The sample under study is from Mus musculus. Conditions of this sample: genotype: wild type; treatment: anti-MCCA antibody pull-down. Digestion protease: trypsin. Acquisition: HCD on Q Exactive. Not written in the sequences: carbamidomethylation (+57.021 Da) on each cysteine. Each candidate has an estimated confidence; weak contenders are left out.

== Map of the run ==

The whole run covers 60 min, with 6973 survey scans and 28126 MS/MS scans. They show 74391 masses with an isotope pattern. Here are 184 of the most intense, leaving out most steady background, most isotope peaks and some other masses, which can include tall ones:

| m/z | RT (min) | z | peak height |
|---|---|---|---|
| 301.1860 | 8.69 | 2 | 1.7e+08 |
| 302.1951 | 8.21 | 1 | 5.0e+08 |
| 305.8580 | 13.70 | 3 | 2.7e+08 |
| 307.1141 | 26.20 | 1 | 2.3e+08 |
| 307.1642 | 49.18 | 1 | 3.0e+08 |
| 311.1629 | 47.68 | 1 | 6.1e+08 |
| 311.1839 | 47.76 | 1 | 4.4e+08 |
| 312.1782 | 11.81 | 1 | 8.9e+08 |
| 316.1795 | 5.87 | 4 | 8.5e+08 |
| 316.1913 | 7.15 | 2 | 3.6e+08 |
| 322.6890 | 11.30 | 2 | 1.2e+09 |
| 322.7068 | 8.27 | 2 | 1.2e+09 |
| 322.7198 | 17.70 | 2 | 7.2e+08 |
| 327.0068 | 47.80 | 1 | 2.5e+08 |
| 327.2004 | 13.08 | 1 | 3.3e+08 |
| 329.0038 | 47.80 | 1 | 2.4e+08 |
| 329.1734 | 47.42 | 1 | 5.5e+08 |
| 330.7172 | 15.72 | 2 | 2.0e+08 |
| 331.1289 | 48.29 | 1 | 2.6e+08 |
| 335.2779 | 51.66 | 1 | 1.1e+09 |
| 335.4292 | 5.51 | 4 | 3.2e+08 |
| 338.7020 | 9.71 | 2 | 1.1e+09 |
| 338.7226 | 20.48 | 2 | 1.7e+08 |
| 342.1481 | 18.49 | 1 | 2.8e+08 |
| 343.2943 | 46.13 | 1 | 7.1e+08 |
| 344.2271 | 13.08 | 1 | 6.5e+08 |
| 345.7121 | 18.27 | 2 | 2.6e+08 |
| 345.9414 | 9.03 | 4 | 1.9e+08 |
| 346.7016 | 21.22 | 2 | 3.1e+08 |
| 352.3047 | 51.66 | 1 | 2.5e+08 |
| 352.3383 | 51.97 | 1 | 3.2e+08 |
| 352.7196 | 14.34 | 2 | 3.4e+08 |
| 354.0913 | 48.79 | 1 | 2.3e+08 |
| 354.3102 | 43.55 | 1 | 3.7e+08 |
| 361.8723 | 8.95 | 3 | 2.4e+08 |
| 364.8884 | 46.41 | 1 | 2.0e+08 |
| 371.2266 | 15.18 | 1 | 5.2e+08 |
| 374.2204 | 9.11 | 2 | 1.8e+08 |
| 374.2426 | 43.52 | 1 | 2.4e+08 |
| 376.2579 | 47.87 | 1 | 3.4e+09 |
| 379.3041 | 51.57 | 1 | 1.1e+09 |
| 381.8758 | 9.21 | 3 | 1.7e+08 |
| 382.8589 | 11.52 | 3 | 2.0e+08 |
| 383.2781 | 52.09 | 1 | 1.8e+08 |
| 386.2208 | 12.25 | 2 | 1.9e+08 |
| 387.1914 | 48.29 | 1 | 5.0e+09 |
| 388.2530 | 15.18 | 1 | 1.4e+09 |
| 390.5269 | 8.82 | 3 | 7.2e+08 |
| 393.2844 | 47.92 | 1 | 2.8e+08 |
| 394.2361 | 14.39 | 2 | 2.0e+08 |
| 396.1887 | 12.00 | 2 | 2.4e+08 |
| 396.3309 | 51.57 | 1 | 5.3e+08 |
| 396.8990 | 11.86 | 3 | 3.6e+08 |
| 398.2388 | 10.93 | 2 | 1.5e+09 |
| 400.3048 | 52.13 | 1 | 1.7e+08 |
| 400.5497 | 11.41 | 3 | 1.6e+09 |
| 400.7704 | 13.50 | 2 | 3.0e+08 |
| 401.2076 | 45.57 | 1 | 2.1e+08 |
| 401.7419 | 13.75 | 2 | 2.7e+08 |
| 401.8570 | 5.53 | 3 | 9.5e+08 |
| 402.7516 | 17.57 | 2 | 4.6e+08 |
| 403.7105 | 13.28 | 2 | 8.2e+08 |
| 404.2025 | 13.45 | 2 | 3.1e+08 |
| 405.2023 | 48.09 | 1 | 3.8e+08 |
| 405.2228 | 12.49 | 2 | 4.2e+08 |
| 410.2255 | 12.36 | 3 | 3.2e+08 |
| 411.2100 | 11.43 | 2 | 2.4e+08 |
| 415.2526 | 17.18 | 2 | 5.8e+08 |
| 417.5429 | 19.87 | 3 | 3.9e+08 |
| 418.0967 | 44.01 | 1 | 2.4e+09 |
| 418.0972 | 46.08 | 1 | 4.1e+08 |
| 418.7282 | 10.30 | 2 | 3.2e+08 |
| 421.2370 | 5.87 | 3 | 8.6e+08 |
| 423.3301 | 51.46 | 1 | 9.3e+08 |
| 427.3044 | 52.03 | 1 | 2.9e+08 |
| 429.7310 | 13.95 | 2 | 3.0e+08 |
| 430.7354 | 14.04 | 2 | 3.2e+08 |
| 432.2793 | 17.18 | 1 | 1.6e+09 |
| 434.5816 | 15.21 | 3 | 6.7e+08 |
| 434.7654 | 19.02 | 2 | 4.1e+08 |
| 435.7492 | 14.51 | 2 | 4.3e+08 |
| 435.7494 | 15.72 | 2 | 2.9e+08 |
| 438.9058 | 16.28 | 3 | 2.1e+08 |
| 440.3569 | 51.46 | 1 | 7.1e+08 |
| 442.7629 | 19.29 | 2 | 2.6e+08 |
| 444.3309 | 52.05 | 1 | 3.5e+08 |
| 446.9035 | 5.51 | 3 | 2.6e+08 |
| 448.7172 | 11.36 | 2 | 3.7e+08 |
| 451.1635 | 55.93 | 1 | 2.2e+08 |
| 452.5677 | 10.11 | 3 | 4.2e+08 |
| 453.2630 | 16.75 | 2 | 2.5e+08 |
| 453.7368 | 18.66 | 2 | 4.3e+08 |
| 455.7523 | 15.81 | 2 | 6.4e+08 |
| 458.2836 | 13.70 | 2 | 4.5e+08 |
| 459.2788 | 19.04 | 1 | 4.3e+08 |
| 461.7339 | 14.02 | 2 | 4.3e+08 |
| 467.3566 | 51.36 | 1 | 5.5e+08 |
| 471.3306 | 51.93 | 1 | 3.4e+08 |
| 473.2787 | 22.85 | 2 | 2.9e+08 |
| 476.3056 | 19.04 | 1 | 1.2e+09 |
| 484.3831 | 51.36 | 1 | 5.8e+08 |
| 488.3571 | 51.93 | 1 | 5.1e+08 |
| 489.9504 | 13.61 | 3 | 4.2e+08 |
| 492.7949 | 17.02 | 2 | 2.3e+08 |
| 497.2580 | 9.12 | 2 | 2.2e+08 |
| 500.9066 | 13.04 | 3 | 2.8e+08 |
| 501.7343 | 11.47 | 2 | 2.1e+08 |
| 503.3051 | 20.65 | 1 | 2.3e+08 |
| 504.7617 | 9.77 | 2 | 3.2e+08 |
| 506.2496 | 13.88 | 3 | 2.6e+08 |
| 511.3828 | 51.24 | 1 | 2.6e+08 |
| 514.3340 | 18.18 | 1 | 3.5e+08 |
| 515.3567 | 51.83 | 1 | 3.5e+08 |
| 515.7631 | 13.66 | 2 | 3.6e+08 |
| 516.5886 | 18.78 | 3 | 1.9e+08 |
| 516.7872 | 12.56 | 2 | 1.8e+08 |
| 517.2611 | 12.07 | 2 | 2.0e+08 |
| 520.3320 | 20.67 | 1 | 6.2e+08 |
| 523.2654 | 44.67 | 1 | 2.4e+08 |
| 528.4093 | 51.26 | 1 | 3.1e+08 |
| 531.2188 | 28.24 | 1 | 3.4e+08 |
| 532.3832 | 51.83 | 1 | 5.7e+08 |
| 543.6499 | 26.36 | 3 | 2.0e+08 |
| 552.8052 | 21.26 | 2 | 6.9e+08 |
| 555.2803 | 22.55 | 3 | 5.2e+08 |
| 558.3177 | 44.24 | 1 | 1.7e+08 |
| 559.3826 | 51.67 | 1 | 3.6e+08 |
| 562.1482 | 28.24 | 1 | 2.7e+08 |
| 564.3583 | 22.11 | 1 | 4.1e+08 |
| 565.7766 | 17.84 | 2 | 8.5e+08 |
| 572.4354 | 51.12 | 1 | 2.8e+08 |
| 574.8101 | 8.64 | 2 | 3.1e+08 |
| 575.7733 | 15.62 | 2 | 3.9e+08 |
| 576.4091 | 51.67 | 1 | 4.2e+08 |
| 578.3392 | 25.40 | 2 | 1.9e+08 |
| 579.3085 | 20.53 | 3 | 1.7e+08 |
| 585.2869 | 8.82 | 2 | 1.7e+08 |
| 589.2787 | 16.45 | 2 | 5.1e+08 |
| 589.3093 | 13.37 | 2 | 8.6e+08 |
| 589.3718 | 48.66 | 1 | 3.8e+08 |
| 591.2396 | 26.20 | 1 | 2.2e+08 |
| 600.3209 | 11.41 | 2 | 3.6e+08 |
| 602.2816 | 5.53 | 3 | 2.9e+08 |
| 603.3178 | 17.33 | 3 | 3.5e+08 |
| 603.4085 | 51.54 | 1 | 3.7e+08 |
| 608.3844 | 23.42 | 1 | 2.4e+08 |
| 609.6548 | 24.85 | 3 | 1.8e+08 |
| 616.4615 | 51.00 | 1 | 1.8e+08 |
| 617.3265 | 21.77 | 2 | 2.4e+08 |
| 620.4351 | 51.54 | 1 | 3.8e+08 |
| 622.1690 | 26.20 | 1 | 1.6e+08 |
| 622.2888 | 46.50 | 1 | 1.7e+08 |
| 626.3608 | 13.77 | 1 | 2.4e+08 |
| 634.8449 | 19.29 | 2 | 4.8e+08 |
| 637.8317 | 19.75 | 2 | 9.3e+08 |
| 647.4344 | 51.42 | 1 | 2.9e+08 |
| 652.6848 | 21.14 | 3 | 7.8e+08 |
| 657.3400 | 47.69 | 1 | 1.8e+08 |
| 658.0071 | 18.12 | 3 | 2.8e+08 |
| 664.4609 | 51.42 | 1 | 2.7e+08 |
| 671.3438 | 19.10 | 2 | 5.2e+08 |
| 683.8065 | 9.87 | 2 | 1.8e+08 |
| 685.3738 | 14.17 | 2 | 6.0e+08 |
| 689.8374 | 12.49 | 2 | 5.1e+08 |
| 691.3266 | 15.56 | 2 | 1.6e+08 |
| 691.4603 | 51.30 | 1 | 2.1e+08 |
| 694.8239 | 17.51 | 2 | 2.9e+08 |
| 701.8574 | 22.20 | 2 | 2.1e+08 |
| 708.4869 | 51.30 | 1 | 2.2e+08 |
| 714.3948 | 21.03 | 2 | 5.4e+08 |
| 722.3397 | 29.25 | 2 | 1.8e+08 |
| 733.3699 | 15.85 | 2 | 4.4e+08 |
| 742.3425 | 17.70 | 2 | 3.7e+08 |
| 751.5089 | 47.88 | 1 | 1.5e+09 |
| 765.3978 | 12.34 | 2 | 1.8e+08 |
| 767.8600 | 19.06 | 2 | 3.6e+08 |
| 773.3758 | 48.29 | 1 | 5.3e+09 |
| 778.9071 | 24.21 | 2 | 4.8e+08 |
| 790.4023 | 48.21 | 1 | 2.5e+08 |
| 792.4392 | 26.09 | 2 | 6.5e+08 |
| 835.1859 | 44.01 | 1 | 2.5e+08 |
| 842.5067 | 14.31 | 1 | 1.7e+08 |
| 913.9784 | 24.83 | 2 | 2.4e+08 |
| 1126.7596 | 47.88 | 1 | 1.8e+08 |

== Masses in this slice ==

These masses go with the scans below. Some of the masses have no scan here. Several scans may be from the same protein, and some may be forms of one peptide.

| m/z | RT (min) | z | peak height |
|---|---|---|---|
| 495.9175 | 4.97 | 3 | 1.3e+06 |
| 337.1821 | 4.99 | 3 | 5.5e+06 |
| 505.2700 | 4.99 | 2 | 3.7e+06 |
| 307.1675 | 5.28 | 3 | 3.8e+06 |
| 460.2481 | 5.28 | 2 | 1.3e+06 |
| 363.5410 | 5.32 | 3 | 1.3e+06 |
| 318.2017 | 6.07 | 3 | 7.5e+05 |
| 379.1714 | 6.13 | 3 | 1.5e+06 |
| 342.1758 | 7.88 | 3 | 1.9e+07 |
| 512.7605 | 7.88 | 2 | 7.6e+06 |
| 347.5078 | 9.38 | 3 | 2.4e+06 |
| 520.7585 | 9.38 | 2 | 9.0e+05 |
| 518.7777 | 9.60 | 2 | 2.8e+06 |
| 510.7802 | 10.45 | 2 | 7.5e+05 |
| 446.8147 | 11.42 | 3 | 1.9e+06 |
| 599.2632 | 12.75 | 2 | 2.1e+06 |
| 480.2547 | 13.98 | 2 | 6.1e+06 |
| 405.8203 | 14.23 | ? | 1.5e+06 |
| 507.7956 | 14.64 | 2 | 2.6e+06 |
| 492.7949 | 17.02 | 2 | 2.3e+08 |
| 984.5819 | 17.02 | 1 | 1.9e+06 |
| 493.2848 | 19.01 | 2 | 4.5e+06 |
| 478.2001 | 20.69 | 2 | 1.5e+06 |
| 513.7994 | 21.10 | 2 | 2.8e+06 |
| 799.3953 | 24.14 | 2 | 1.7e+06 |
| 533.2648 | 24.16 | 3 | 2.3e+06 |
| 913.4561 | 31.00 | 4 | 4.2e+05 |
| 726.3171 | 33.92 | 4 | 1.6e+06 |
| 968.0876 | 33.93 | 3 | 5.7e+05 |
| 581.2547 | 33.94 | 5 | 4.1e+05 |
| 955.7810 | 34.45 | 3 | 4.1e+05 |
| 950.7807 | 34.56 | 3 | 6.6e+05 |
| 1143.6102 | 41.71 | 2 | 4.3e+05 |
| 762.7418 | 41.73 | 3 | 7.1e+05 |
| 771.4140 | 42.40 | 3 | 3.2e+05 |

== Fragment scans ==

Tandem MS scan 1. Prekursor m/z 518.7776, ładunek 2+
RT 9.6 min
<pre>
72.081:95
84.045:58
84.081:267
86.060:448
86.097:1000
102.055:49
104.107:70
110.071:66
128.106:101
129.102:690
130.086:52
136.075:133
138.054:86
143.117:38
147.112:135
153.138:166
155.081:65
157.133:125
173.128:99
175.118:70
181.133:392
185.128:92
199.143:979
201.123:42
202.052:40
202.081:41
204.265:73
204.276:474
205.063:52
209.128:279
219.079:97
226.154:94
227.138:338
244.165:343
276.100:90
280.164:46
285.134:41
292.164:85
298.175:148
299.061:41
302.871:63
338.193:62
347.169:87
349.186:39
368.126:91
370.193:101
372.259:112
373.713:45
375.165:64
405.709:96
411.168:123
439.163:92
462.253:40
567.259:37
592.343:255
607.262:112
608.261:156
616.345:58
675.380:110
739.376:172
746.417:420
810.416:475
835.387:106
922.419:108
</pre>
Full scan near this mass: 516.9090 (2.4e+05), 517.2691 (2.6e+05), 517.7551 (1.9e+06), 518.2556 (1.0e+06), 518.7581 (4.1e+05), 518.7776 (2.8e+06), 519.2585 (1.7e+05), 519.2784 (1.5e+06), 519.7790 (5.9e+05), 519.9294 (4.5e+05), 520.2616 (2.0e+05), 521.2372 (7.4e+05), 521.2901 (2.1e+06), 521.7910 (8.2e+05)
Ions assigned:
84.081,K-NH3 immonium
86.060,a1
86.097,L/I immonium
129.102,y1-H2O
130.086,y1-NH3
136.075,Y immonium
147.112,y1
157.133,int(LA-CO)
185.128,int(LA)
199.143,a2
205.063,int(M(ox)G)
209.128,b2-H2O
219.079,int(AM(ox))
226.154,y2-H2O
227.138,b2
244.165,y2
276.100,int(AM(ox)G)
280.164,b3-H2O
292.164,int(YK)
298.175,b3
338.193,y6-CH4SO 2+
349.186,int(GYK)
368.126,int(M(ox)GY)
370.193,y6 2+
372.259,y3
373.713,y7-CH4SO 2+
405.709,y7 2+
439.163,int(AM(ox)GY)
462.253,y8 2+
592.343,y5
675.380,y6-CH4SO
739.376,y6
746.417,y7-CH4SO
810.416,y7
ID: (ac)-ALAM(ox)GYKPK (likely, 80%)
Protein: Trifunctional enzyme subunit beta, mitochondrial (Hadhb, Q99JY0), if the peptide is right

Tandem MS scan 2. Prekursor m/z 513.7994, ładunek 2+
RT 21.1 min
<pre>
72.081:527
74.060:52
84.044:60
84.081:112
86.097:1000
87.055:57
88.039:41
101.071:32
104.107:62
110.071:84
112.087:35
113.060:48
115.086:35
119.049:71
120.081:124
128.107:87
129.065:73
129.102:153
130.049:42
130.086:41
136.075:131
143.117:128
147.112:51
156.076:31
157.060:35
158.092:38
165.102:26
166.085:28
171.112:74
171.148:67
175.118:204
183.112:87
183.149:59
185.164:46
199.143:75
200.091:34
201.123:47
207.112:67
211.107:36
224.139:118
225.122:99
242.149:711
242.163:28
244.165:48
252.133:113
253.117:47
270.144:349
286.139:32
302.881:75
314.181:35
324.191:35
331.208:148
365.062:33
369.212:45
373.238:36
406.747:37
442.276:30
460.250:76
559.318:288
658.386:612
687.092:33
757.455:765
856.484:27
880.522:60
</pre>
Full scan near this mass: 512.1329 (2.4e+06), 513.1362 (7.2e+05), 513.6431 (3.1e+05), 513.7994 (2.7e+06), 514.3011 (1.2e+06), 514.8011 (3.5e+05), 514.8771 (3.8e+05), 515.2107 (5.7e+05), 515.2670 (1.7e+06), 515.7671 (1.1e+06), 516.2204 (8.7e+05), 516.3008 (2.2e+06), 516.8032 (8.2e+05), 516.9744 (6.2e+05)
Ions assigned:
72.081,V immonium
84.044,E-H2O immonium
86.097,L/I immonium
87.055,N immonium
112.087,R-NH3 immonium
129.065,a1
157.060,b1
158.092,y1-NH3
171.148,int(VV-CO)
175.118,y1
199.143,int(VV)
242.149,a2
252.133,b2-H2O
253.117,b2-NH3
270.144,b2
286.139,int(VEG)
314.181,y3-NH3
331.208,y3
369.212,b3
460.250,y4
559.318,y5
658.386,y6
757.455,y7
ID: (ac)-NIVVVEGVR (likely, 80%)
Protein: Trifunctional enzyme subunit beta, mitochondrial (Hadhb, Q99JY0), if the peptide is right

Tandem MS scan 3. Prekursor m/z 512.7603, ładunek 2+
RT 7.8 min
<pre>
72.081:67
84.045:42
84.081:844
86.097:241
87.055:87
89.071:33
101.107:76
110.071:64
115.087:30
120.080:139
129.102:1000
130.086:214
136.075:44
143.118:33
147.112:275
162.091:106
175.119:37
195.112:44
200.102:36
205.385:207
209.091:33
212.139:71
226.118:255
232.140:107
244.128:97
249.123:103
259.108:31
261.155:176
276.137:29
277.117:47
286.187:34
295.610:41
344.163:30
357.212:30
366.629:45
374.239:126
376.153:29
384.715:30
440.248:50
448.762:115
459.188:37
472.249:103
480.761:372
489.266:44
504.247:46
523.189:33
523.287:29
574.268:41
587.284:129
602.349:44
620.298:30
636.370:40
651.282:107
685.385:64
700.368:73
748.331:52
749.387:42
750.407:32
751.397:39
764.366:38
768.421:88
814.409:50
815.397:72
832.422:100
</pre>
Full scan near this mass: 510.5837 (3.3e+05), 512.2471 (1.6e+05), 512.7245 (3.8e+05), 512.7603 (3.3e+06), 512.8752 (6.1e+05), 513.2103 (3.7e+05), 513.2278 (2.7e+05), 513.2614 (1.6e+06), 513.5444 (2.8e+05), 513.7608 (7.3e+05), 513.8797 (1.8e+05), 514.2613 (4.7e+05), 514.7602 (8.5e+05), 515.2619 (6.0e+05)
Ions assigned:
84.081,K-NH3 immonium
86.097,L/I immonium
87.055,N immonium
101.107,a1
129.102,y1-H2O
130.086,y1-NH3
147.112,y1
212.139,b2-CH4SO
244.128,y2-NH3
259.108,b2-NH3
261.155,y2
276.137,b2
357.212,y3-NH3
374.239,y3
376.153,int(M(ox)LD)
480.761,precursor-CH4SO 2+
489.266,y4
504.247,precursor-NH3 2+
523.189,int(M(ox)M(ox)LD)
587.284,b5-CH4SO
602.349,y5
651.282,b5
685.385,y6-CH4SO
700.368,b6-CH4SO
749.387,y6
764.366,b6
814.409,b7-CH4SO
832.422,y7-CH4SO
ID: KM(ox)M(ox)LDLNK (near certain, 99%)
Protein: Trifunctional enzyme subunit beta, mitochondrial (Hadhb, Q99JY0)

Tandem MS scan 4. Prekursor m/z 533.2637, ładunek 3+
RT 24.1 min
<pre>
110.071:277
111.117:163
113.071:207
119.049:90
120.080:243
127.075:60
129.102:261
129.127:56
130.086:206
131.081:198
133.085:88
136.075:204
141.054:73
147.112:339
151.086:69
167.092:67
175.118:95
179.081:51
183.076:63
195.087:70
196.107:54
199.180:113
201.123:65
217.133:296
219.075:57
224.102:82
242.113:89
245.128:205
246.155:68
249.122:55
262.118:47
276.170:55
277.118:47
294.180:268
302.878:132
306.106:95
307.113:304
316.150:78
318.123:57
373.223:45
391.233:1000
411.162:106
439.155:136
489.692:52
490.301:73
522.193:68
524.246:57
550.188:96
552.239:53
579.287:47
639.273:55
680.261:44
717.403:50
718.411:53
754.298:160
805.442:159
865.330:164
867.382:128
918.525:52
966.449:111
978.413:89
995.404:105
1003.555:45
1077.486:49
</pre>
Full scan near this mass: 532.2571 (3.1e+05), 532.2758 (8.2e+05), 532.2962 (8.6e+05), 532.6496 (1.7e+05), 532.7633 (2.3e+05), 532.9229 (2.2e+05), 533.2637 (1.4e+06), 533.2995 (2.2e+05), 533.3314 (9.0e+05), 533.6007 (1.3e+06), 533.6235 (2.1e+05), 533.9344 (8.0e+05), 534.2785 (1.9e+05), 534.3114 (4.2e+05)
Ions assigned:
110.071,H immonium
120.080,F immonium
129.102,y1-H2O
130.086,y1-NH3
147.112,y1
224.102,b2-H2O
242.113,b2
276.170,y2-H2O
294.180,y2
316.150,int(LSD)
373.223,y3-H2O
391.233,y3
439.155,int(DEGH)
489.692,b9-NH3 2+
490.301,y4
680.261,b6
718.411,y6
805.442,y7
918.525,y8
995.404,b9
ID: (ac)-AQDEGHLSDIVPFK (very likely, 85%)
Protein: Trifunctional enzyme subunit beta, mitochondrial (Hadhb, Q99JY0)

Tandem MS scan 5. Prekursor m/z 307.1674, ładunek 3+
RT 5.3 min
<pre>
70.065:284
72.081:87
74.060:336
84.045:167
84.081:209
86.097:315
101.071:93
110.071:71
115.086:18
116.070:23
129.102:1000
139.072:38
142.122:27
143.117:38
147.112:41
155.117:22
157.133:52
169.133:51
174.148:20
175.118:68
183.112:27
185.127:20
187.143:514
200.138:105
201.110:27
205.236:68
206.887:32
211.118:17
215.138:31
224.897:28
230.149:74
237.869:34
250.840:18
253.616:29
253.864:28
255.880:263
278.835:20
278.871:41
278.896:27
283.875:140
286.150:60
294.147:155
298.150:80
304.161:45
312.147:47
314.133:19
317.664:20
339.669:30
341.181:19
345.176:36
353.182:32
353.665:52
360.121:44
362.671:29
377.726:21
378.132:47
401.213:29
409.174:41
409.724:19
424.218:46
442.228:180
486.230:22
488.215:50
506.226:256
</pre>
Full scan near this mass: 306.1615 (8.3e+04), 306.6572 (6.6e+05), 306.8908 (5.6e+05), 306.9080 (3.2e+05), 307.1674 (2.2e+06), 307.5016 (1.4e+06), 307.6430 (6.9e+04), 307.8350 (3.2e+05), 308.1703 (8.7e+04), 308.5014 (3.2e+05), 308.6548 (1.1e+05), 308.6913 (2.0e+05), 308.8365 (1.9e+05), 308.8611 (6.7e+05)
Ions assigned:
70.065,P immonium
74.060,y1 2+
84.081,K-NH3 immonium
86.097,L/I immonium
129.102,y1-H2O
147.112,y1
187.143,a2
215.138,b2
230.149,y2-CH4SO
253.616,y4 2+
294.147,y2
317.664,y5 2+
341.181,int(KPN(deam))
345.176,y3-CH4SO
353.182,y6 2+
360.121,int(PN(deam)M(ox))
377.726,y7-CH4SO 2+
401.213,y7-NH3 2+
409.174,y3
409.724,y7 2+
442.228,y4-CH4SO
488.215,y4-H2O
506.226,y4
ID: TLAKPN(deam)M(ox)K (near certain, 99%)
Protein: Trifunctional enzyme subunit beta, mitochondrial (Hadhb, Q99JY0)

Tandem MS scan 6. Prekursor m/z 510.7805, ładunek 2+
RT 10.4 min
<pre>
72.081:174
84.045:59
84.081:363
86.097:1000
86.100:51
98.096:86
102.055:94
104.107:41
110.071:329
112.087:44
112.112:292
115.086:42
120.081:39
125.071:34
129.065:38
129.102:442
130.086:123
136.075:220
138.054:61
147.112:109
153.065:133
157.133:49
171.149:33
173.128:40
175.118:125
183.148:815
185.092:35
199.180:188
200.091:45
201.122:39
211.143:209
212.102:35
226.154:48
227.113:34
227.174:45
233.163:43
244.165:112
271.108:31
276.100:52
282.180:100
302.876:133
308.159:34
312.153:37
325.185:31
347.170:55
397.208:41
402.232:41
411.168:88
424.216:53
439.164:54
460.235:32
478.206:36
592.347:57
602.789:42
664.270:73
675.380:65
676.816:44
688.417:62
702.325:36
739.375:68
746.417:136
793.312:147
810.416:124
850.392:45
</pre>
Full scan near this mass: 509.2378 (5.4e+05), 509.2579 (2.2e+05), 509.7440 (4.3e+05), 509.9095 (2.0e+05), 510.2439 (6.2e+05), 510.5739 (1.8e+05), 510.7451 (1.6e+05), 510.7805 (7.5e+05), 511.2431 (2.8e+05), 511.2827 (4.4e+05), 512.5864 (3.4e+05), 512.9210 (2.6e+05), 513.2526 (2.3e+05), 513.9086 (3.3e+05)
Ions assigned:
84.081,K-NH3 immonium
86.097,L/I immonium
129.102,y1-H2O
130.086,y1-NH3
136.075,Y immonium
147.112,y1
183.148,a2
211.143,b2
226.154,y2-H2O
244.165,y2
276.100,int(AM(ox)G)
282.180,b3
439.164,int(AM(ox)GY)
592.347,y5
675.380,y6-CH4SO
739.375,y6
746.417,y7-CH4SO
810.416,y7
ID: (+26)-ALAM(ox)GYKPK (likely, 80%)
Protein: Trifunctional enzyme subunit beta, mitochondrial (Hadhb, Q99JY0), if the peptide is right

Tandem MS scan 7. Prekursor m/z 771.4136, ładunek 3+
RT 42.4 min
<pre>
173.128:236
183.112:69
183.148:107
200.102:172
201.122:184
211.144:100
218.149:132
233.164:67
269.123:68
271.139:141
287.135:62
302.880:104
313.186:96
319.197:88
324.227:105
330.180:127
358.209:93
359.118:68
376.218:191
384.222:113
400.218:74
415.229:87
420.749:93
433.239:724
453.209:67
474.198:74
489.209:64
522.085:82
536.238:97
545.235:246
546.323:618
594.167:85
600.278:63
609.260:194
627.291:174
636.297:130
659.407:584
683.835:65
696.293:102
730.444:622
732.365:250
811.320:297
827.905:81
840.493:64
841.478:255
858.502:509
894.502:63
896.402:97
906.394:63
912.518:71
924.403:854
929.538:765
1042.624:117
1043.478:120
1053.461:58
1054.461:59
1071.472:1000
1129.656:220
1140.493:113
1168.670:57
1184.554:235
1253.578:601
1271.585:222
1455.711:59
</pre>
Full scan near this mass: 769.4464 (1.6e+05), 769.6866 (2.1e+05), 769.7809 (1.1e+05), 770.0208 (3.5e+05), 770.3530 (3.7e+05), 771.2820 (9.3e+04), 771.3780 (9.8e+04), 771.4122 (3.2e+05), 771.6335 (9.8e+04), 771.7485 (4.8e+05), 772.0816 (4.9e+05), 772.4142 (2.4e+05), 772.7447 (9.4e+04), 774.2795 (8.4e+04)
Ions assigned:
358.209,y3
474.198,b4
545.235,b5
732.365,y6
1168.670,y10
ID: (+26)-EGFNALEPFLPILIPNYNPK (long shot, 30%)
Protein: Small ribosomal subunit protein mS29 (Dap3, Q9ER88), if the peptide is right

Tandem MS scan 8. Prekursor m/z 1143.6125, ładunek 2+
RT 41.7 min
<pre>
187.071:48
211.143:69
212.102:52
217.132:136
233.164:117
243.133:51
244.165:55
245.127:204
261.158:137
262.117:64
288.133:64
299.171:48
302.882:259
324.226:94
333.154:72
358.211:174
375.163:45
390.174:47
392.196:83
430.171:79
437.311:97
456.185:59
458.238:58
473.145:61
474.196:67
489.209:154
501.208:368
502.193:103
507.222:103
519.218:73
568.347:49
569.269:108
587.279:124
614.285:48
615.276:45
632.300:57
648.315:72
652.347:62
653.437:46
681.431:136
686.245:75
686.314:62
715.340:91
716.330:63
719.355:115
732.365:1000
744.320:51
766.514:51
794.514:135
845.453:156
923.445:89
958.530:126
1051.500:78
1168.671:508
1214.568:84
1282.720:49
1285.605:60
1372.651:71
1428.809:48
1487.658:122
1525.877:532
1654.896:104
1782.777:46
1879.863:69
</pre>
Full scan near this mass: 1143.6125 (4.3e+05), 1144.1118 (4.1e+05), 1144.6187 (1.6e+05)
Ions assigned:
187.071,b2
211.143,int(LP)
212.102,int(PN)
217.132,int(PF-CO)
233.164,int(FL-CO)
243.133,int(LE)
244.165,y2
245.127,int(PF)
261.158,int(FL)
262.117,int(FN)
299.171,int(NAL)
324.226,int(LPI)
333.154,int(FNA)
358.211,y3
375.163,int(PNY)
390.174,int(GFNA)
430.171,b4-H2O
437.311,int(LPIL)
489.209,int(PNYN)
501.208,b5-H2O
502.193,b5-NH3
519.218,b5
568.347,int(PFLPI)
614.285,b6-H2O
615.276,b6-NH3
632.300,b6
681.431,int(PFLPIL)
715.340,y6-NH3
732.365,y6
744.320,b7-NH3
845.453,y7
958.530,y8
1168.671,y10
1428.809,y12
1525.877,y13
1654.896,y14
ID: EGFNALEPFLPILIPNYNPK (near certain, 99%)
Protein: Small ribosomal subunit protein mS29 (Dap3, Q9ER88)

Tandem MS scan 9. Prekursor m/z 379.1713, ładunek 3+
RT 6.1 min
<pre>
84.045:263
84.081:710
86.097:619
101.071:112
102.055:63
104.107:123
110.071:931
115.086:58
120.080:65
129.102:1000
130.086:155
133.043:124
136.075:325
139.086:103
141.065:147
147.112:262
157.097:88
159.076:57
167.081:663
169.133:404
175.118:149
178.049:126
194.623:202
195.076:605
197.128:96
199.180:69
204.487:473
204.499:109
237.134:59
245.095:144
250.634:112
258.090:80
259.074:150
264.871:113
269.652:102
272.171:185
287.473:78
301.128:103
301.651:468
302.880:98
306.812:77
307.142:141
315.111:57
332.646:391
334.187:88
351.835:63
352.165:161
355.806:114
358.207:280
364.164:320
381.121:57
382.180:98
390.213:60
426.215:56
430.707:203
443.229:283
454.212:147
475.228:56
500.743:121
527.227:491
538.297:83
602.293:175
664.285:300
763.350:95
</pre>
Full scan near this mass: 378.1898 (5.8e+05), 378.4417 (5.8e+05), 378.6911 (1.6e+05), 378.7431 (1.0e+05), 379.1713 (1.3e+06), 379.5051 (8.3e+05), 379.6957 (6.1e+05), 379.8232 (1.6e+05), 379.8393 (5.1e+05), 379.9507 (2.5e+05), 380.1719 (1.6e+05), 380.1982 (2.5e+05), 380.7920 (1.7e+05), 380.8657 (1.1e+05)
Ions assigned:
84.045,Q-NH3 immonium
84.081,K-NH3 immonium
101.071,a1
110.071,H immonium
129.102,y1-H2O
130.086,y1-NH3
133.043,C(cam) immonium
136.075,Y immonium
147.112,y1
258.090,b2-H2O
259.074,b2-NH3
287.473,y7 3+
307.142,y2
332.646,y5 2+
334.187,int(PVH)
364.164,y3
381.121,int(YGC)
382.180,y6 2+
430.707,y7 2+
454.212,b4-H2O
527.227,y4
664.285,y5
763.350,y6
ID: QM(ox)PVHYGCK (near certain, 99%)
Protein: 2-oxoisovalerate dehydrogenase subunit alpha, mitochondrial (Bckdha, P50136)

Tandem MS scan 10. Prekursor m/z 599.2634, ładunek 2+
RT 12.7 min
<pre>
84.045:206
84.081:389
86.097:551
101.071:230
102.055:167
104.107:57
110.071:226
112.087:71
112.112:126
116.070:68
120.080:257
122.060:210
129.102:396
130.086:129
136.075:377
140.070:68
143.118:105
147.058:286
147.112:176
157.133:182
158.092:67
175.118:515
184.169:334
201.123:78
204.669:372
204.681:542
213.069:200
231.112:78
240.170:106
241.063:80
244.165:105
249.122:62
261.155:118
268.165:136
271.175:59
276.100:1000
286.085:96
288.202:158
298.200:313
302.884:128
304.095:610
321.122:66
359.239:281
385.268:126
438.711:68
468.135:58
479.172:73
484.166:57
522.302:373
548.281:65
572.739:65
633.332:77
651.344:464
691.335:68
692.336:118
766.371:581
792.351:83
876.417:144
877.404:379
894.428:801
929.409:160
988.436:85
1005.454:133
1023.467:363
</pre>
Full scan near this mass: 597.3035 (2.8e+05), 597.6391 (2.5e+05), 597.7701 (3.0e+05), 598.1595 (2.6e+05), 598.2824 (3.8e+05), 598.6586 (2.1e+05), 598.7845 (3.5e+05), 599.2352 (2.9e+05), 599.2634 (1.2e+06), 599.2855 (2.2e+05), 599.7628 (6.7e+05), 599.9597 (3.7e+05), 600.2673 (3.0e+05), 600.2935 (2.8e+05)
Ions assigned:
84.045,E-H2O immonium
86.097,L/I immonium
101.071,Q immonium
102.055,E immonium
112.087,R-NH3 immonium
136.075,Y immonium
147.058,a1
158.092,y1-NH3
175.118,y1
271.175,y2-NH3
276.100,a2
286.085,b2-H2O
288.202,y2
304.095,b2
359.239,y3
438.711,y7-H2O 2+
479.172,int(DEYA)
522.302,y4
633.332,y5-H2O
651.344,y5
766.371,y6
876.417,y7-H2O
877.404,y7-NH3
894.428,y7
1005.454,y8-H2O
1023.467,y8
ID: (carb)-MEQDEYALR (very likely, 85%)
Protein: Trifunctional enzyme subunit beta, mitochondrial (Hadhb, Q99JY0)

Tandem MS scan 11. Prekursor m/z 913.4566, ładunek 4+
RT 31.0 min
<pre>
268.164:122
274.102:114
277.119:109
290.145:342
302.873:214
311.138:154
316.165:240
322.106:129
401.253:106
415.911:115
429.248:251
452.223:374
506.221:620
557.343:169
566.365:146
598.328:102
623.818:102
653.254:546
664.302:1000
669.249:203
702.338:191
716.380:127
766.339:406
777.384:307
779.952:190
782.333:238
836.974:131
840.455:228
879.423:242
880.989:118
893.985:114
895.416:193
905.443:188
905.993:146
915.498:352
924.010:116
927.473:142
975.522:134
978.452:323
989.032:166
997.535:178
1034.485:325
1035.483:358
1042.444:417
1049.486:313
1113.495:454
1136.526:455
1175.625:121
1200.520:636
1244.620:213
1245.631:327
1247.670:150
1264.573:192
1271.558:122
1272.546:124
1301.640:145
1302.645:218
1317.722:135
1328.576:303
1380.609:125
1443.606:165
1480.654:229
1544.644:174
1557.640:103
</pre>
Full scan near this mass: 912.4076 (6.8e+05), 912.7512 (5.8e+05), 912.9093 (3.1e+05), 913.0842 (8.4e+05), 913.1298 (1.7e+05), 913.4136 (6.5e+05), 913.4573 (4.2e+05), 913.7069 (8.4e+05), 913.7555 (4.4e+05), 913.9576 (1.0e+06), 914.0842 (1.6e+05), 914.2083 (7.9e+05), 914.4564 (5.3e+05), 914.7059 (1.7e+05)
Ions assigned:
274.102,int(TDG)
290.145,y2
316.165,int(PAF)
322.106,int(SAM(diox))
429.248,int(PAFI)
506.221,y4
557.343,b5
653.254,y5
702.338,y6-CH4SO
766.339,y6
779.952,b15 2+
836.974,b16 2+
879.423,y7
915.498,b18-NH3 2+
924.010,b18 2+
978.452,y8-CH4SO
989.032,b19-NH3 2+
997.535,b19 2+
1042.444,y8
1049.486,y9-CH4SO
1113.495,y9
1136.526,y10-CH4SO
1200.520,y10
1264.573,y12-CH4SO
1271.558,y11
1328.576,y12
1443.606,y13
1480.654,y14-CH4SO
1544.644,y14
ID: LKPAFIKPYGTVTAANSSFLTDGASAM(diox)LIM(ox)SEDR (very likely, 90%)
Protein: Trifunctional enzyme subunit beta, mitochondrial (Hadhb, Q99JY0)

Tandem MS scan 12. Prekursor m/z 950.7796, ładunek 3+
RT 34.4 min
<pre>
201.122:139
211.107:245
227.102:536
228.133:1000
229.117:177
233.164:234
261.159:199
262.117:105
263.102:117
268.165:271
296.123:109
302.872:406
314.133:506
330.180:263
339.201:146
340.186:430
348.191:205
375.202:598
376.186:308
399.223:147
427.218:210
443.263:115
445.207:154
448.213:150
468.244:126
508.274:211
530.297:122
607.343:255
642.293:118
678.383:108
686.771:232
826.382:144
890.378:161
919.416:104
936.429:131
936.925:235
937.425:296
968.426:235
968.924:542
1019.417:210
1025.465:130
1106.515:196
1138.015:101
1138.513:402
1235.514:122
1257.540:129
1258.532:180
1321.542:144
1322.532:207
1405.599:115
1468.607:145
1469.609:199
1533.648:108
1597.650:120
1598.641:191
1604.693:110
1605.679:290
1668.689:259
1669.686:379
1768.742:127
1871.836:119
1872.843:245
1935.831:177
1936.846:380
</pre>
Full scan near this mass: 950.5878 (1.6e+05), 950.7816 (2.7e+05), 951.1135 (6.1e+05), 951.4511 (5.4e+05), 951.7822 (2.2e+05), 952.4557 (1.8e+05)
Ions assigned:
211.107,b2-NH3
228.133,b2
268.165,int(PAV)
296.123,int(SPE-H2O)
314.133,int(SPE)
330.180,int(FLS-H2O)
339.201,int(PAVA)
340.186,int(PEL)
348.191,int(FLS)
375.202,b3
427.218,int(LSPE)
448.213,y4
468.244,int(PAVAE)
508.274,int(PELPA)
607.343,int(PELPAV)
642.293,y6
826.382,y8-CH4SO
890.378,y8
936.925,y18-CH4SO 2+
937.425,y18-CH4SO 2+ iso1
968.924,y18 2+
1019.417,y9
1025.465,y19 2+
1106.515,y21-CH4SO 2+
1138.513,y21 2+
1235.514,y11
1258.532,y12-CH4SO
1322.532,y12
1405.599,y13-CH4SO
1469.609,y13
1598.641,y14
1605.679,y15-CH4SO
1669.686,y15
1768.742,y16
1872.843,y18-CH4SO
1936.846,y18
ID: LNFLSPELPAVAEFSTN(deam)ETM(ox)GHSADR (very likely, 95%)
Protein: Trifunctional enzyme subunit beta, mitochondrial (Hadhb, Q99JY0)

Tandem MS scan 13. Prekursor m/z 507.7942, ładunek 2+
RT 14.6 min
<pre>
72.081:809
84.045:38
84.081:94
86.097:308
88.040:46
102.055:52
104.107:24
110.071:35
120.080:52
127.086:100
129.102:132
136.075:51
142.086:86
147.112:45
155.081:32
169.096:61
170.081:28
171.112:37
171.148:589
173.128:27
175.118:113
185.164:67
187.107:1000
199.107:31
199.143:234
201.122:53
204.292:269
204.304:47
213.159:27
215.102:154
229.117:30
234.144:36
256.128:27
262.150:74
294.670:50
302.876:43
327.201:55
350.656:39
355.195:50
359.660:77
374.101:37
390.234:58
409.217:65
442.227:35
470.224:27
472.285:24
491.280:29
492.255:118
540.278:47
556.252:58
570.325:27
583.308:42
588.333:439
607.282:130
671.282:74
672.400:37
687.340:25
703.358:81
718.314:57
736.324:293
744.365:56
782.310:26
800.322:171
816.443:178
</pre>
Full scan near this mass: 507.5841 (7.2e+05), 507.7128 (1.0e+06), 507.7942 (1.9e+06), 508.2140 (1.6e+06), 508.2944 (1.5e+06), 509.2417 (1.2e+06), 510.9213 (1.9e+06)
Ions assigned:
72.081,V immonium
84.081,K-NH3 immonium
86.097,L/I immonium
88.040,D immonium
129.102,y1-H2O
147.112,y1
171.148,a2
199.143,b2
234.144,y2
256.128,int(PTG)
294.670,y6 2+
355.195,int(PTGV)
390.234,y4
442.227,int(PTGVS)
491.280,y5
570.325,y6-H2O
588.333,y6
703.358,y7
816.443,y8
ID: VVLDPTGVSK (near certain, 99%)
Protein: tRNA selenocysteine 1-associated protein 1 (Trnau1ap, Q80VC6)

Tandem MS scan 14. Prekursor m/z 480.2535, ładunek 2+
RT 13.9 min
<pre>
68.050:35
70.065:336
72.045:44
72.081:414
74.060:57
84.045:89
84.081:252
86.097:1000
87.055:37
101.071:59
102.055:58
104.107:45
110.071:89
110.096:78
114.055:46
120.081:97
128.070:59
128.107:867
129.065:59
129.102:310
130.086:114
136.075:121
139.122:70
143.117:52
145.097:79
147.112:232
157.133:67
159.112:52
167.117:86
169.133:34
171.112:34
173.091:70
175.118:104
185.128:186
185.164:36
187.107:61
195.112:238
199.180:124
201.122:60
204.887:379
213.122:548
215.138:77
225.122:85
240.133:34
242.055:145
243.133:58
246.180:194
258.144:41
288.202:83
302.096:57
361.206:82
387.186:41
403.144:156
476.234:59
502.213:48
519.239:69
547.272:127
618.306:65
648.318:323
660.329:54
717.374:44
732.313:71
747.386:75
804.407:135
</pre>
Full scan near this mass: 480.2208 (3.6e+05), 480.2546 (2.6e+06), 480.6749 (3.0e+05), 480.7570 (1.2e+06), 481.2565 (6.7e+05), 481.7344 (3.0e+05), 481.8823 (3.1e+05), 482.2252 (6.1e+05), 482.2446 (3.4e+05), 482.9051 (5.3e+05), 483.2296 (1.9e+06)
Ions assigned:
72.081,V immonium
74.060,T immonium
84.081,K-NH3 immonium
86.097,L/I immonium
128.107,a1
129.102,y1-H2O
130.086,y1-NH3
145.097,int(TA-CO)
147.112,y1
173.091,int(TA)
185.128,a2
195.112,b2-H2O
201.122,int(VT)
213.122,b2
240.133,int(GVT-H2O)
246.180,y2
258.144,int(GVT)
302.096,int(ADD)
361.206,y3
387.186,int(VTAD)
403.144,int(TADD)
476.234,y4
547.272,y5
648.318,y6
747.386,y7
804.407,y8
ID: (ac)-LGVTADDVK (very likely, 85%)
Protein: Malate dehydrogenase, cytoplasmic (Mdh1, P14152)

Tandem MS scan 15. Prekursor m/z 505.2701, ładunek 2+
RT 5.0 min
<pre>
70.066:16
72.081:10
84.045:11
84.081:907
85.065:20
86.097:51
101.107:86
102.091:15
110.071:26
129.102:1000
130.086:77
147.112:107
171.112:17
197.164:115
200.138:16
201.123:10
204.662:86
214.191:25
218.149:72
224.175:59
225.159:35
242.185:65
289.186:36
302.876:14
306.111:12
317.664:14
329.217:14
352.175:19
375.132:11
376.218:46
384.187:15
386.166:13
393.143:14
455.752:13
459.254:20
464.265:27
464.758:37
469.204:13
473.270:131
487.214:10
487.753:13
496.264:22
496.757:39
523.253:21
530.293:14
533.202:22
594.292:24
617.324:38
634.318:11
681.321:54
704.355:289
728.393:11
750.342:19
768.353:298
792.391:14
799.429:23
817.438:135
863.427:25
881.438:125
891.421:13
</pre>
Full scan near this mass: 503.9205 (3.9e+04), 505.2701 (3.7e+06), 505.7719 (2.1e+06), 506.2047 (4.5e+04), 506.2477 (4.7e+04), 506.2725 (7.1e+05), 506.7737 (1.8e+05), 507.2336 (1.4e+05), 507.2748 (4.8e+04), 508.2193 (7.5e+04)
Ions assigned:
84.081,K-NH3 immonium
86.097,L/I immonium
101.107,a1
129.102,y1-H2O
130.086,y1-NH3
147.112,y1
200.138,y2-H2O
201.123,y2-NH3
214.191,a2
218.149,y2
224.175,b2-H2O
225.159,b2-NH3
242.185,b2
289.186,y3
306.111,int(SAM(ox))
317.664,b6 2+
329.217,b3
352.175,b7-H2O 2+
376.218,y4
393.143,int(SSAM(ox))
459.254,y5-CH4SO
473.270,precursor-CH4SO 2+
496.264,precursor-H2O 2+
496.757,precursor-NH3 2+
523.253,y5
530.293,y6-CH4SO
594.292,y6
617.324,y7-CH4SO
634.318,b6
681.321,y7
704.355,y8-CH4SO
728.393,b8-CH4SO
750.342,y8-H2O
768.353,y8
792.391,b8
799.429,b9-CH4SO
817.438,y9-CH4SO
863.427,b9
881.438,y9
ID: KLSSAM(ox)SAAK (near certain, 99%)
Protein: Malate dehydrogenase, cytoplasmic (Mdh1, P14152)

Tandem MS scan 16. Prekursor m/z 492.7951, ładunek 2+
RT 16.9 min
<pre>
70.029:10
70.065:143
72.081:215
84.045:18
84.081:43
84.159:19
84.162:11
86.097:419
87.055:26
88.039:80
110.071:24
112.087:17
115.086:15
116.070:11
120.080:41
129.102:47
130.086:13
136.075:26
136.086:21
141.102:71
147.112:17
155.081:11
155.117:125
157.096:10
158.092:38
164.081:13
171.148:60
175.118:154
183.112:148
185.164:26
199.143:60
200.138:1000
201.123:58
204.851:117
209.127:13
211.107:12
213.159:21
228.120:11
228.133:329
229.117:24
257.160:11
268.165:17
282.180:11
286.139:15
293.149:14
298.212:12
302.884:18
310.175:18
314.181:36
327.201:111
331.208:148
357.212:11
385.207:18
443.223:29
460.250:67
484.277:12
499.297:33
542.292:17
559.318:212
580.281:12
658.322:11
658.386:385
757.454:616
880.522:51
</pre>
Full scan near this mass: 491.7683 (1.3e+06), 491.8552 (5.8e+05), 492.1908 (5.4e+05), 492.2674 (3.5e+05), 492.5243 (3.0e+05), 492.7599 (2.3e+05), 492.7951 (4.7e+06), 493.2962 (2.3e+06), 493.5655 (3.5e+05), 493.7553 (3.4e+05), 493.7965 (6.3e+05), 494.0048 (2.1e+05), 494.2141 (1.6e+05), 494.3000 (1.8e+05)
Ions assigned:
72.081,V immonium
84.045,E-H2O immonium
86.097,L/I immonium
87.055,a1
112.087,R-NH3 immonium
129.102,int(GV-CO)
157.096,int(GV)
158.092,y1-NH3
171.148,int(VV-CO)
175.118,y1
185.164,int(IV-CO)
199.143,int(VV)
200.138,a2
201.123,int(VE-CO)
211.107,b2-NH3
213.159,int(IV)
228.133,b2
229.117,int(VE)
257.160,y2-NH3
286.139,int(VEG)
298.212,int(VVV)
310.175,b3-NH3
314.181,y3-NH3
327.201,b3
331.208,y3
385.207,int(VVEG)
443.223,y4-NH3
460.250,y4
484.277,precursor-NH3 2+
542.292,y5-NH3
559.318,y5
658.386,y6
757.454,y7
ID: NIVVVEGVR (near certain, 99%)
Protein: Trifunctional enzyme subunit beta, mitochondrial (Hadhb, Q99JY0)

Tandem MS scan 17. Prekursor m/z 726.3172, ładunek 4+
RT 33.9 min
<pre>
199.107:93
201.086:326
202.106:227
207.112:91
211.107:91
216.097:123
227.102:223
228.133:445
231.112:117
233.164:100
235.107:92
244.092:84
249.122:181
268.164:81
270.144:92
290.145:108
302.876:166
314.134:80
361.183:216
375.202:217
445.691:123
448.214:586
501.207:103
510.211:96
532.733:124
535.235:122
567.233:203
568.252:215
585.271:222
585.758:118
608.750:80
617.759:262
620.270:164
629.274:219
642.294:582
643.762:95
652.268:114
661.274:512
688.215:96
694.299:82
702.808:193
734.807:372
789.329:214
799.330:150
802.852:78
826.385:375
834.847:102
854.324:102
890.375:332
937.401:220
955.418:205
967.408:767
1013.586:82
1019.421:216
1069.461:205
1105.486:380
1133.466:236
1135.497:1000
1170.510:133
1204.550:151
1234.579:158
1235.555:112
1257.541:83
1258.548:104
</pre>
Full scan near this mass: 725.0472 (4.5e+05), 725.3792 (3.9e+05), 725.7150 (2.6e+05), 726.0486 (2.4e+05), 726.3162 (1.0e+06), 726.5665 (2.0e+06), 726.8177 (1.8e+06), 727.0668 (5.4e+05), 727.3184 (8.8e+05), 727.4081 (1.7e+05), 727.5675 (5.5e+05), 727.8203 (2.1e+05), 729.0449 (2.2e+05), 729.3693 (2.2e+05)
Relative to scan 12, this peptide measures about 51.92 Da heavier. Shared peaks include scan 12's b2, b3, y4, y6, y8 and y9.
Ions assigned:
201.086,int(AE)
207.112,int(FS-CO)
211.107,b2-NH3
216.097,y4-NH3 2+
228.133,b2
235.107,int(FS)
244.092,int(NE)
268.164,int(PAV)
290.145,y2
361.183,y3
375.202,b3
445.691,y8 2+
448.214,y4
501.207,y9-H2O 2+
510.211,y9 2+
535.235,y10-CH4SO 2+
567.233,y10 2+
568.252,y5-NH3
585.271,y5
585.758,y11-CH4SO 2+
608.750,y11-H2O 2+
617.759,y11 2+
629.274,y12-CH4SO 2+
642.294,y6
652.268,y12-H2O 2+
661.274,y12 2+
702.808,y13-CH4SO 2+
734.807,y13 2+
789.329,y7
799.330,y14 2+
802.852,y15-CH4SO 2+
834.847,y15 2+
854.324,b7
890.375,y8
955.418,y9-CH4SO
967.408,b8
1019.421,y9
1069.461,y10-CH4SO
1133.466,y10
1135.497,b10
1170.510,y11-CH4SO
1257.541,y12-CH4SO
1258.548,y12-CH4SO iso1
ID: LNFLSPELPAVAEFSTNETM(ox)GHSADR with an iron(III) ion in place of three protons (+52.911 Da); the site is not settled (very likely, 90%)
Protein: Trifunctional enzyme subunit beta, mitochondrial (Hadhb, Q99JY0)

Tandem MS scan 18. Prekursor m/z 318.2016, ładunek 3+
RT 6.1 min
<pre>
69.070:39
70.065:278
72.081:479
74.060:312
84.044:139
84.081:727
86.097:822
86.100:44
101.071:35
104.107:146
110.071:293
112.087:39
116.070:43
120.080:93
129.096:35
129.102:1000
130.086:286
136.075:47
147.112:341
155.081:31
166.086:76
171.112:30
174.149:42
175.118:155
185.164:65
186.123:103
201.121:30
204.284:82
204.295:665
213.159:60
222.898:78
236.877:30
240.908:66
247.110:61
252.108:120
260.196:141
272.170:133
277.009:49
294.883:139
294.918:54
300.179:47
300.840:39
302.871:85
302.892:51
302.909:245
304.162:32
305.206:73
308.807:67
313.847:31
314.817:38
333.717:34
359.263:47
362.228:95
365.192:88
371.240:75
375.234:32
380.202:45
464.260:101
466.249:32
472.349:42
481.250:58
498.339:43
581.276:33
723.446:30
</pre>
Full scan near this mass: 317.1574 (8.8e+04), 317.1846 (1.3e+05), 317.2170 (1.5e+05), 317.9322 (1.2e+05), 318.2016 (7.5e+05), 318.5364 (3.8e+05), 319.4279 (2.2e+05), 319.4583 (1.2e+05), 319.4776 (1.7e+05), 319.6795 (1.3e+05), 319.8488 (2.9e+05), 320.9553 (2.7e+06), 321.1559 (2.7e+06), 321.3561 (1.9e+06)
Ions assigned:
72.081,V immonium
74.060,y1 2+
84.081,K-NH3 immonium
86.097,L/I immonium
110.071,H immonium
129.102,y1-H2O
130.086,y1-NH3
147.112,y1
252.108,int(GGH)
260.196,y2
305.206,y5 2+
333.717,y6 2+
359.263,y3
362.228,y7 2+
365.192,int(GGHL)
380.202,int(KGGH)
472.349,y4
481.250,b5
723.446,y7
ID: TKGGHLVLK (near certain, 99%)
Protein: Transmembrane protein 143 (Tmem143, Q8VD26)

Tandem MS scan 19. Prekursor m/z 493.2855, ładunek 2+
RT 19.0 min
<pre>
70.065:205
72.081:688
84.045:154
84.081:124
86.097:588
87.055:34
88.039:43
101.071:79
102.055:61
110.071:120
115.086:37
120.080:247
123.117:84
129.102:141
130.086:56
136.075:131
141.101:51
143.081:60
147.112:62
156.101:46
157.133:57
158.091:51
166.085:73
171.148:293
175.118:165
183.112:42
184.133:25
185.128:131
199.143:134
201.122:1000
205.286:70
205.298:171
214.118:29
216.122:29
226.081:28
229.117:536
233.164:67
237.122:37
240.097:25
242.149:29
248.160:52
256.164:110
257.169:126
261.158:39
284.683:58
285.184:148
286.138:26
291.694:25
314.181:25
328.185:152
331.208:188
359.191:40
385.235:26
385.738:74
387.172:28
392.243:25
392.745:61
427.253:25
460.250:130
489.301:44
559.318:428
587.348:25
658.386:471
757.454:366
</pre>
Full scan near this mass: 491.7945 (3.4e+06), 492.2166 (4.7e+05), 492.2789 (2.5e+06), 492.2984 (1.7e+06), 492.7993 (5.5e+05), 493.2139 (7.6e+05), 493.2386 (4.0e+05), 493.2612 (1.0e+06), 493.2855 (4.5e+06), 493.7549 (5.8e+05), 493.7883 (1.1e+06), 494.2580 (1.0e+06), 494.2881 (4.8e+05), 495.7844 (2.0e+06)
Against scan 16, the neutral mass is about 0.98 Da heavier. The peaks in common include that scan's y1, y3, y4, y5, y6 and y7. Shifted by that mass: scan 16's b2 to 229.117, b3 to 328.185.
Ions assigned:
72.081,V immonium
84.045,E-H2O immonium
86.097,L/I immonium
88.039,a1
102.055,E immonium
158.091,y1-NH3
171.148,int(VV-CO)
175.118,y1
199.143,int(VV)
201.122,a2
229.117,b2
286.138,int(VEG)
314.181,y3-NH3
328.185,b3
331.208,y3
427.253,b4
460.250,y4
559.318,y5
658.386,y6
757.454,y7
ID: N(deam)IVVVEGVR (near certain, 98%)
Protein: Trifunctional enzyme subunit beta, mitochondrial (Hadhb, Q99JY0)

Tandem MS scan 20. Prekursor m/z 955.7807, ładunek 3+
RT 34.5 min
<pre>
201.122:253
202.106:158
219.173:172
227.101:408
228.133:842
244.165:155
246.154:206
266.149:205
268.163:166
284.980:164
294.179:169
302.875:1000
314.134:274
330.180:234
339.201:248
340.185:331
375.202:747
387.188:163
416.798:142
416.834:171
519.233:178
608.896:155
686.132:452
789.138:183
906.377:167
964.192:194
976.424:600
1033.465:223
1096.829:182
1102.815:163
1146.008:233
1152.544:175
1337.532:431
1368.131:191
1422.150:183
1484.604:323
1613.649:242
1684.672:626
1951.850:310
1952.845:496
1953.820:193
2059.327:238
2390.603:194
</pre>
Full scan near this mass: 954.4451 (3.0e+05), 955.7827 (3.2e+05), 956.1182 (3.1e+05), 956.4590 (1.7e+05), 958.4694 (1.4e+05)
Ions assigned:
228.133,b2
268.163,int(PAV)
314.134,int(SPE)
339.201,int(PAVA)
340.185,int(PEL)
375.202,b3
906.377,y8
976.424,y18 2+
1146.008,y21 2+
1337.532,y12
1368.131,y25-NH3 2+
1484.604,y13
1613.649,y14
1684.672,y15
1951.850,y18
1952.845,y18 iso1
ID: LNFLSPELPAVAEFSTNETM(diox)GHSADR (long shot, 35%)
Protein: Trifunctional enzyme subunit beta, mitochondrial (Hadhb, Q99JY0), if the peptide is right

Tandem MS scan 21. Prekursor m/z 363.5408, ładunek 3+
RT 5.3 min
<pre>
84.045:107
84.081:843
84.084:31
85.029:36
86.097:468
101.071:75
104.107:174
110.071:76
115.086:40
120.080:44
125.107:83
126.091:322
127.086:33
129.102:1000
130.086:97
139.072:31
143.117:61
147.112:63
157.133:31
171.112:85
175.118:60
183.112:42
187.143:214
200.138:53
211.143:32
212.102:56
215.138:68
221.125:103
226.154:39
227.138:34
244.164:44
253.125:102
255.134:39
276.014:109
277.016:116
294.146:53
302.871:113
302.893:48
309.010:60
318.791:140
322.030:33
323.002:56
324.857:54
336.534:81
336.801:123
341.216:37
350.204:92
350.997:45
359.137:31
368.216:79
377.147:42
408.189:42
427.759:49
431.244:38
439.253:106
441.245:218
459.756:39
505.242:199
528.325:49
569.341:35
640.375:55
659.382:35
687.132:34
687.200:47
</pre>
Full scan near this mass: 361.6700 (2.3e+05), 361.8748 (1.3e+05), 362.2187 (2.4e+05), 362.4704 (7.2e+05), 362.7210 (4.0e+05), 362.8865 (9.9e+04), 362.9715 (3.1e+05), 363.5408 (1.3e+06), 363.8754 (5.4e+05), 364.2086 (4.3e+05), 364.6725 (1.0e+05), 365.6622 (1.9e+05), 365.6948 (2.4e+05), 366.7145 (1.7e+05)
Ions assigned:
84.081,K-NH3 immonium
86.097,L/I immonium
129.102,y1-H2O
130.086,y1-NH3
143.117,a1
147.112,y1
171.112,b1
221.125,y4-CH4SO 2+
244.164,a2
253.125,y4 2+
255.134,b2-NH3
294.146,y2
341.216,b6 2+
359.137,int(PNM(ox))
368.216,b3-NH3
408.189,y3
427.759,y8-CH4SO 2+
439.253,b4-NH3
441.245,y4-CH4SO
459.756,y8 2+
505.242,y4
569.341,y5-CH4SO
640.375,y6-CH4SO
ID: (ac)-KTLAKPNM(ox)K (very likely, 85%)
Protein: Trifunctional enzyme subunit beta, mitochondrial (Hadhb, Q99JY0)

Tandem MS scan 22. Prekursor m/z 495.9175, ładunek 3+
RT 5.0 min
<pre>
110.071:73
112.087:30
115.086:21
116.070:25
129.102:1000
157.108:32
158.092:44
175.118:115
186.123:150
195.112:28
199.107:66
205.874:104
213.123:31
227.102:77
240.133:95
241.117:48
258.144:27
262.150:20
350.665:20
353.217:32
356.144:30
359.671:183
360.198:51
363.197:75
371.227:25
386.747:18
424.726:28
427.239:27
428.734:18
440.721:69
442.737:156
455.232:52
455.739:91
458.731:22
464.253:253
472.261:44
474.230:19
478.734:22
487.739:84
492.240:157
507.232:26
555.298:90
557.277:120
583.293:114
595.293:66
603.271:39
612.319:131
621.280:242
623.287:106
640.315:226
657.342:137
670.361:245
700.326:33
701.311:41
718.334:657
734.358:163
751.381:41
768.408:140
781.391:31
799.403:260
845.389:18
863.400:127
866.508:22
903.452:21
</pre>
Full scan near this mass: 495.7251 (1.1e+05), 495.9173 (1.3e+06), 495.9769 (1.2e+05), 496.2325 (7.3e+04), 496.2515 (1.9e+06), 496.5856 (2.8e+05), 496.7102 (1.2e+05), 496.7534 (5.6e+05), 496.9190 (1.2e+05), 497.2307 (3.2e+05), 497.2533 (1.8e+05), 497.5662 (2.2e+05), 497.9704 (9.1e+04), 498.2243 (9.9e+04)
Ions assigned:
112.087,R-NH3 immonium
157.108,y1-H2O
158.092,y1-NH3
175.118,y1
262.150,y2
350.665,y6-H2O 2+
356.144,int(PEE)
359.671,y6 2+
363.197,y3
427.239,a5
455.232,b5
474.230,y4-H2O
492.240,y4
555.298,a6
583.293,b6
603.271,y5-H2O
612.319,a7
621.280,y5
623.287,b7-NH3
640.315,b7
700.326,y6-H2O
701.311,y6-NH3
718.334,y6
751.381,b8-NH3
768.408,b8
903.452,y8
ID: RPGGSQGKPEETSR (near certain, 99%)
Protein: Transmembrane protein 143 (Tmem143, Q8VD26)

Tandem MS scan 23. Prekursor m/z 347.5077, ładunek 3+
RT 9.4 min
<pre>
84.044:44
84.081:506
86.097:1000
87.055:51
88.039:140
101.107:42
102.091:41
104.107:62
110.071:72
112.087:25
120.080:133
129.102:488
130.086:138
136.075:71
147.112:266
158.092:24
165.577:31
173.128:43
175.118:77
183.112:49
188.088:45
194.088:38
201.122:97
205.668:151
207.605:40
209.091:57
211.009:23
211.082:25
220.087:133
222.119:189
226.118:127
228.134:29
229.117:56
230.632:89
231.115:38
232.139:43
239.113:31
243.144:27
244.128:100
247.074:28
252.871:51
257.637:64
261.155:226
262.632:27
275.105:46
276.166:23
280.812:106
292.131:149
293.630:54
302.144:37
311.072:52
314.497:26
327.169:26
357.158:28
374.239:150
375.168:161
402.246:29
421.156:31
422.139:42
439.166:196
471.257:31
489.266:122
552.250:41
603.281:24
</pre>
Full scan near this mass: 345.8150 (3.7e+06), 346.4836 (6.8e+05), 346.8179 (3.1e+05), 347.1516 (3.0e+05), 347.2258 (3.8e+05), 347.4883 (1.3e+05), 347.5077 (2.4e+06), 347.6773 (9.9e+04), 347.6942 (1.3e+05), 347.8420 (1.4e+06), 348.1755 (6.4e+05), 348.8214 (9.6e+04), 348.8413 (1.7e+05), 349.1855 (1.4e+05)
Against scan 3, this peptide measures about 16.00 Da heavier. Recurring here: that scan's y1, y2, y3 and y4. Shifted by that mass: scan 3's b2 to 292.131.
Ions assigned:
84.081,K-NH3 immonium
86.097,L/I immonium
87.055,N immonium
88.039,D immonium
101.107,a1
129.102,y1-H2O
130.086,y1-NH3
147.112,y1
201.122,int(LD-CO)
211.082,b3-H2O 2+
220.087,b3 2+
228.134,int(LN)
229.117,int(LD)
243.144,y2-H2O
244.128,y2-NH3
261.155,y2
275.105,b2-NH3
292.131,b2
311.072,int(M(diox)M(ox))
374.239,y3
375.168,b3-CH4SO
421.156,b3-H2O
422.139,b3-NH3
439.166,b3
471.257,y4-H2O
489.266,y4
552.250,b4
603.281,b5-CH4SO
ID: KM(diox)M(ox)LDLNK (very likely, 85%)
Protein: Trifunctional enzyme subunit beta, mitochondrial (Hadhb, Q99JY0)

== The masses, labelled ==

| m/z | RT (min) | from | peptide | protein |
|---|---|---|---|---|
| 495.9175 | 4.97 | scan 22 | RPGGSQGKPEETSR | Tmem143 |
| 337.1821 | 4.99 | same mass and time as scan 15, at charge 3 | KLSSAM(ox)SAAK | Mdh1 |
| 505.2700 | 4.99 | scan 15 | KLSSAM(ox)SAAK | Mdh1 |
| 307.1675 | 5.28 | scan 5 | TLAKPN(deam)M(ox)K | Hadhb |
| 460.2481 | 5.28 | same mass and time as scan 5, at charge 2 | TLAKPN(deam)M(ox)K | Hadhb |
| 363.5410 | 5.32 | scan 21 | (ac)-KTLAKPNM(ox)K | Hadhb |
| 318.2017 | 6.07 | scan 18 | TKGGHLVLK | Tmem143 |
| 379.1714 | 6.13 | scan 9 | QM(ox)PVHYGCK | Bckdha |
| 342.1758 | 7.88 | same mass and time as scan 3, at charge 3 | KM(ox)M(ox)LDLNK | Hadhb |
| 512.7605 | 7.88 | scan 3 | KM(ox)M(ox)LDLNK | Hadhb |
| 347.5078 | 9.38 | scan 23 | KM(diox)M(ox)LDLNK | Hadhb |
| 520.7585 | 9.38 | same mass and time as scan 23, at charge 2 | KM(diox)M(ox)LDLNK | Hadhb |
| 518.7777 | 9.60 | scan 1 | (ac)-ALAM(ox)GYKPK (uncertain) | Hadhb, if the peptide is right |
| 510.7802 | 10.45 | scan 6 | (+26)-ALAM(ox)GYKPK (uncertain) | Hadhb, if the peptide is right |
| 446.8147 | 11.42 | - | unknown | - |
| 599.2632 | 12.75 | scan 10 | (carb)-MEQDEYALR | Hadhb |
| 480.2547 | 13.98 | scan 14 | (ac)-LGVTADDVK | Mdh1 |
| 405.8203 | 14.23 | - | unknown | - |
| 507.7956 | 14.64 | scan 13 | VVLDPTGVSK | Trnau1ap |
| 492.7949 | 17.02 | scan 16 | NIVVVEGVR | Hadhb |
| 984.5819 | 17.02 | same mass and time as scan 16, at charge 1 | NIVVVEGVR | Hadhb |
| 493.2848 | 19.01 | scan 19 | N(deam)IVVVEGVR | Hadhb |
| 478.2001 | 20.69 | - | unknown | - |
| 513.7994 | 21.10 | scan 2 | (ac)-NIVVVEGVR (uncertain) | Hadhb, if the peptide is right |
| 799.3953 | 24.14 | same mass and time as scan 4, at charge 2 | (ac)-AQDEGHLSDIVPFK | Hadhb |
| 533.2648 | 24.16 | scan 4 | (ac)-AQDEGHLSDIVPFK | Hadhb |
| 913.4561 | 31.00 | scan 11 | LKPAFIKPYGTVTAANSSFLTDGASAM(diox)LIM(ox)SEDR | Hadhb |
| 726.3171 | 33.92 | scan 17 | LNFLSPELPAVAEFSTNETM(ox)GHSADR with an iron(III) ion in place of three protons (+52.911 Da) (unlocalised) | Hadhb |
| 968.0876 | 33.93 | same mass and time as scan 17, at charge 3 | LNFLSPELPAVAEFSTNETM(ox)GHSADR with an iron(III) ion in place of three protons (+52.911 Da) (unlocalised) | Hadhb |
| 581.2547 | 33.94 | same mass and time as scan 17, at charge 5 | LNFLSPELPAVAEFSTNETM(ox)GHSADR + an iron(III) ion in place of three protons (+52.911 Da) (site open) | Hadhb |
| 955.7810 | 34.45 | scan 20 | LNFLSPELPAVAEFSTNETM(diox)GHSADR (only a guess) | Hadhb, if the peptide is right |
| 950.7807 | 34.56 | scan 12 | LNFLSPELPAVAEFSTN(deam)ETM(ox)GHSADR | Hadhb |
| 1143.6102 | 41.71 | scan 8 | EGFNALEPFLPILIPNYNPK | Dap3 |
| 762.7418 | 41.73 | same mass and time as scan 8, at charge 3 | EGFNALEPFLPILIPNYNPK | Dap3 |
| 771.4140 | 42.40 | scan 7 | (+26)-EGFNALEPFLPILIPNYNPK (only a guess) | Dap3, if the peptide is right |

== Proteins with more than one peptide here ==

- Scans 3, 4, 5, 10, 11, 12, 16, 17, 19, 21 and 23: 8 peptides of Trifunctional enzyme subunit beta, mitochondrial (Hadhb, Q99JY0). These scans cover residues 45-62, 182-189, 205-230, 240-248, 256-269 and 293-326 of its 475 residues. Scans 1, 2, 6 and 20 may belong here too.
- Scans 14 and 15: 2 peptides of Malate dehydrogenase, cytoplasmic (Mdh1, P14152). These scans cover residues 171-179 and 239-248 of its 334 residues.
- Scans 18 and 22: 2 peptides of Transmembrane protein 143 (Tmem143, Q8VD26). These scans cover residues 241-249 and 376-389 of its 458 residues.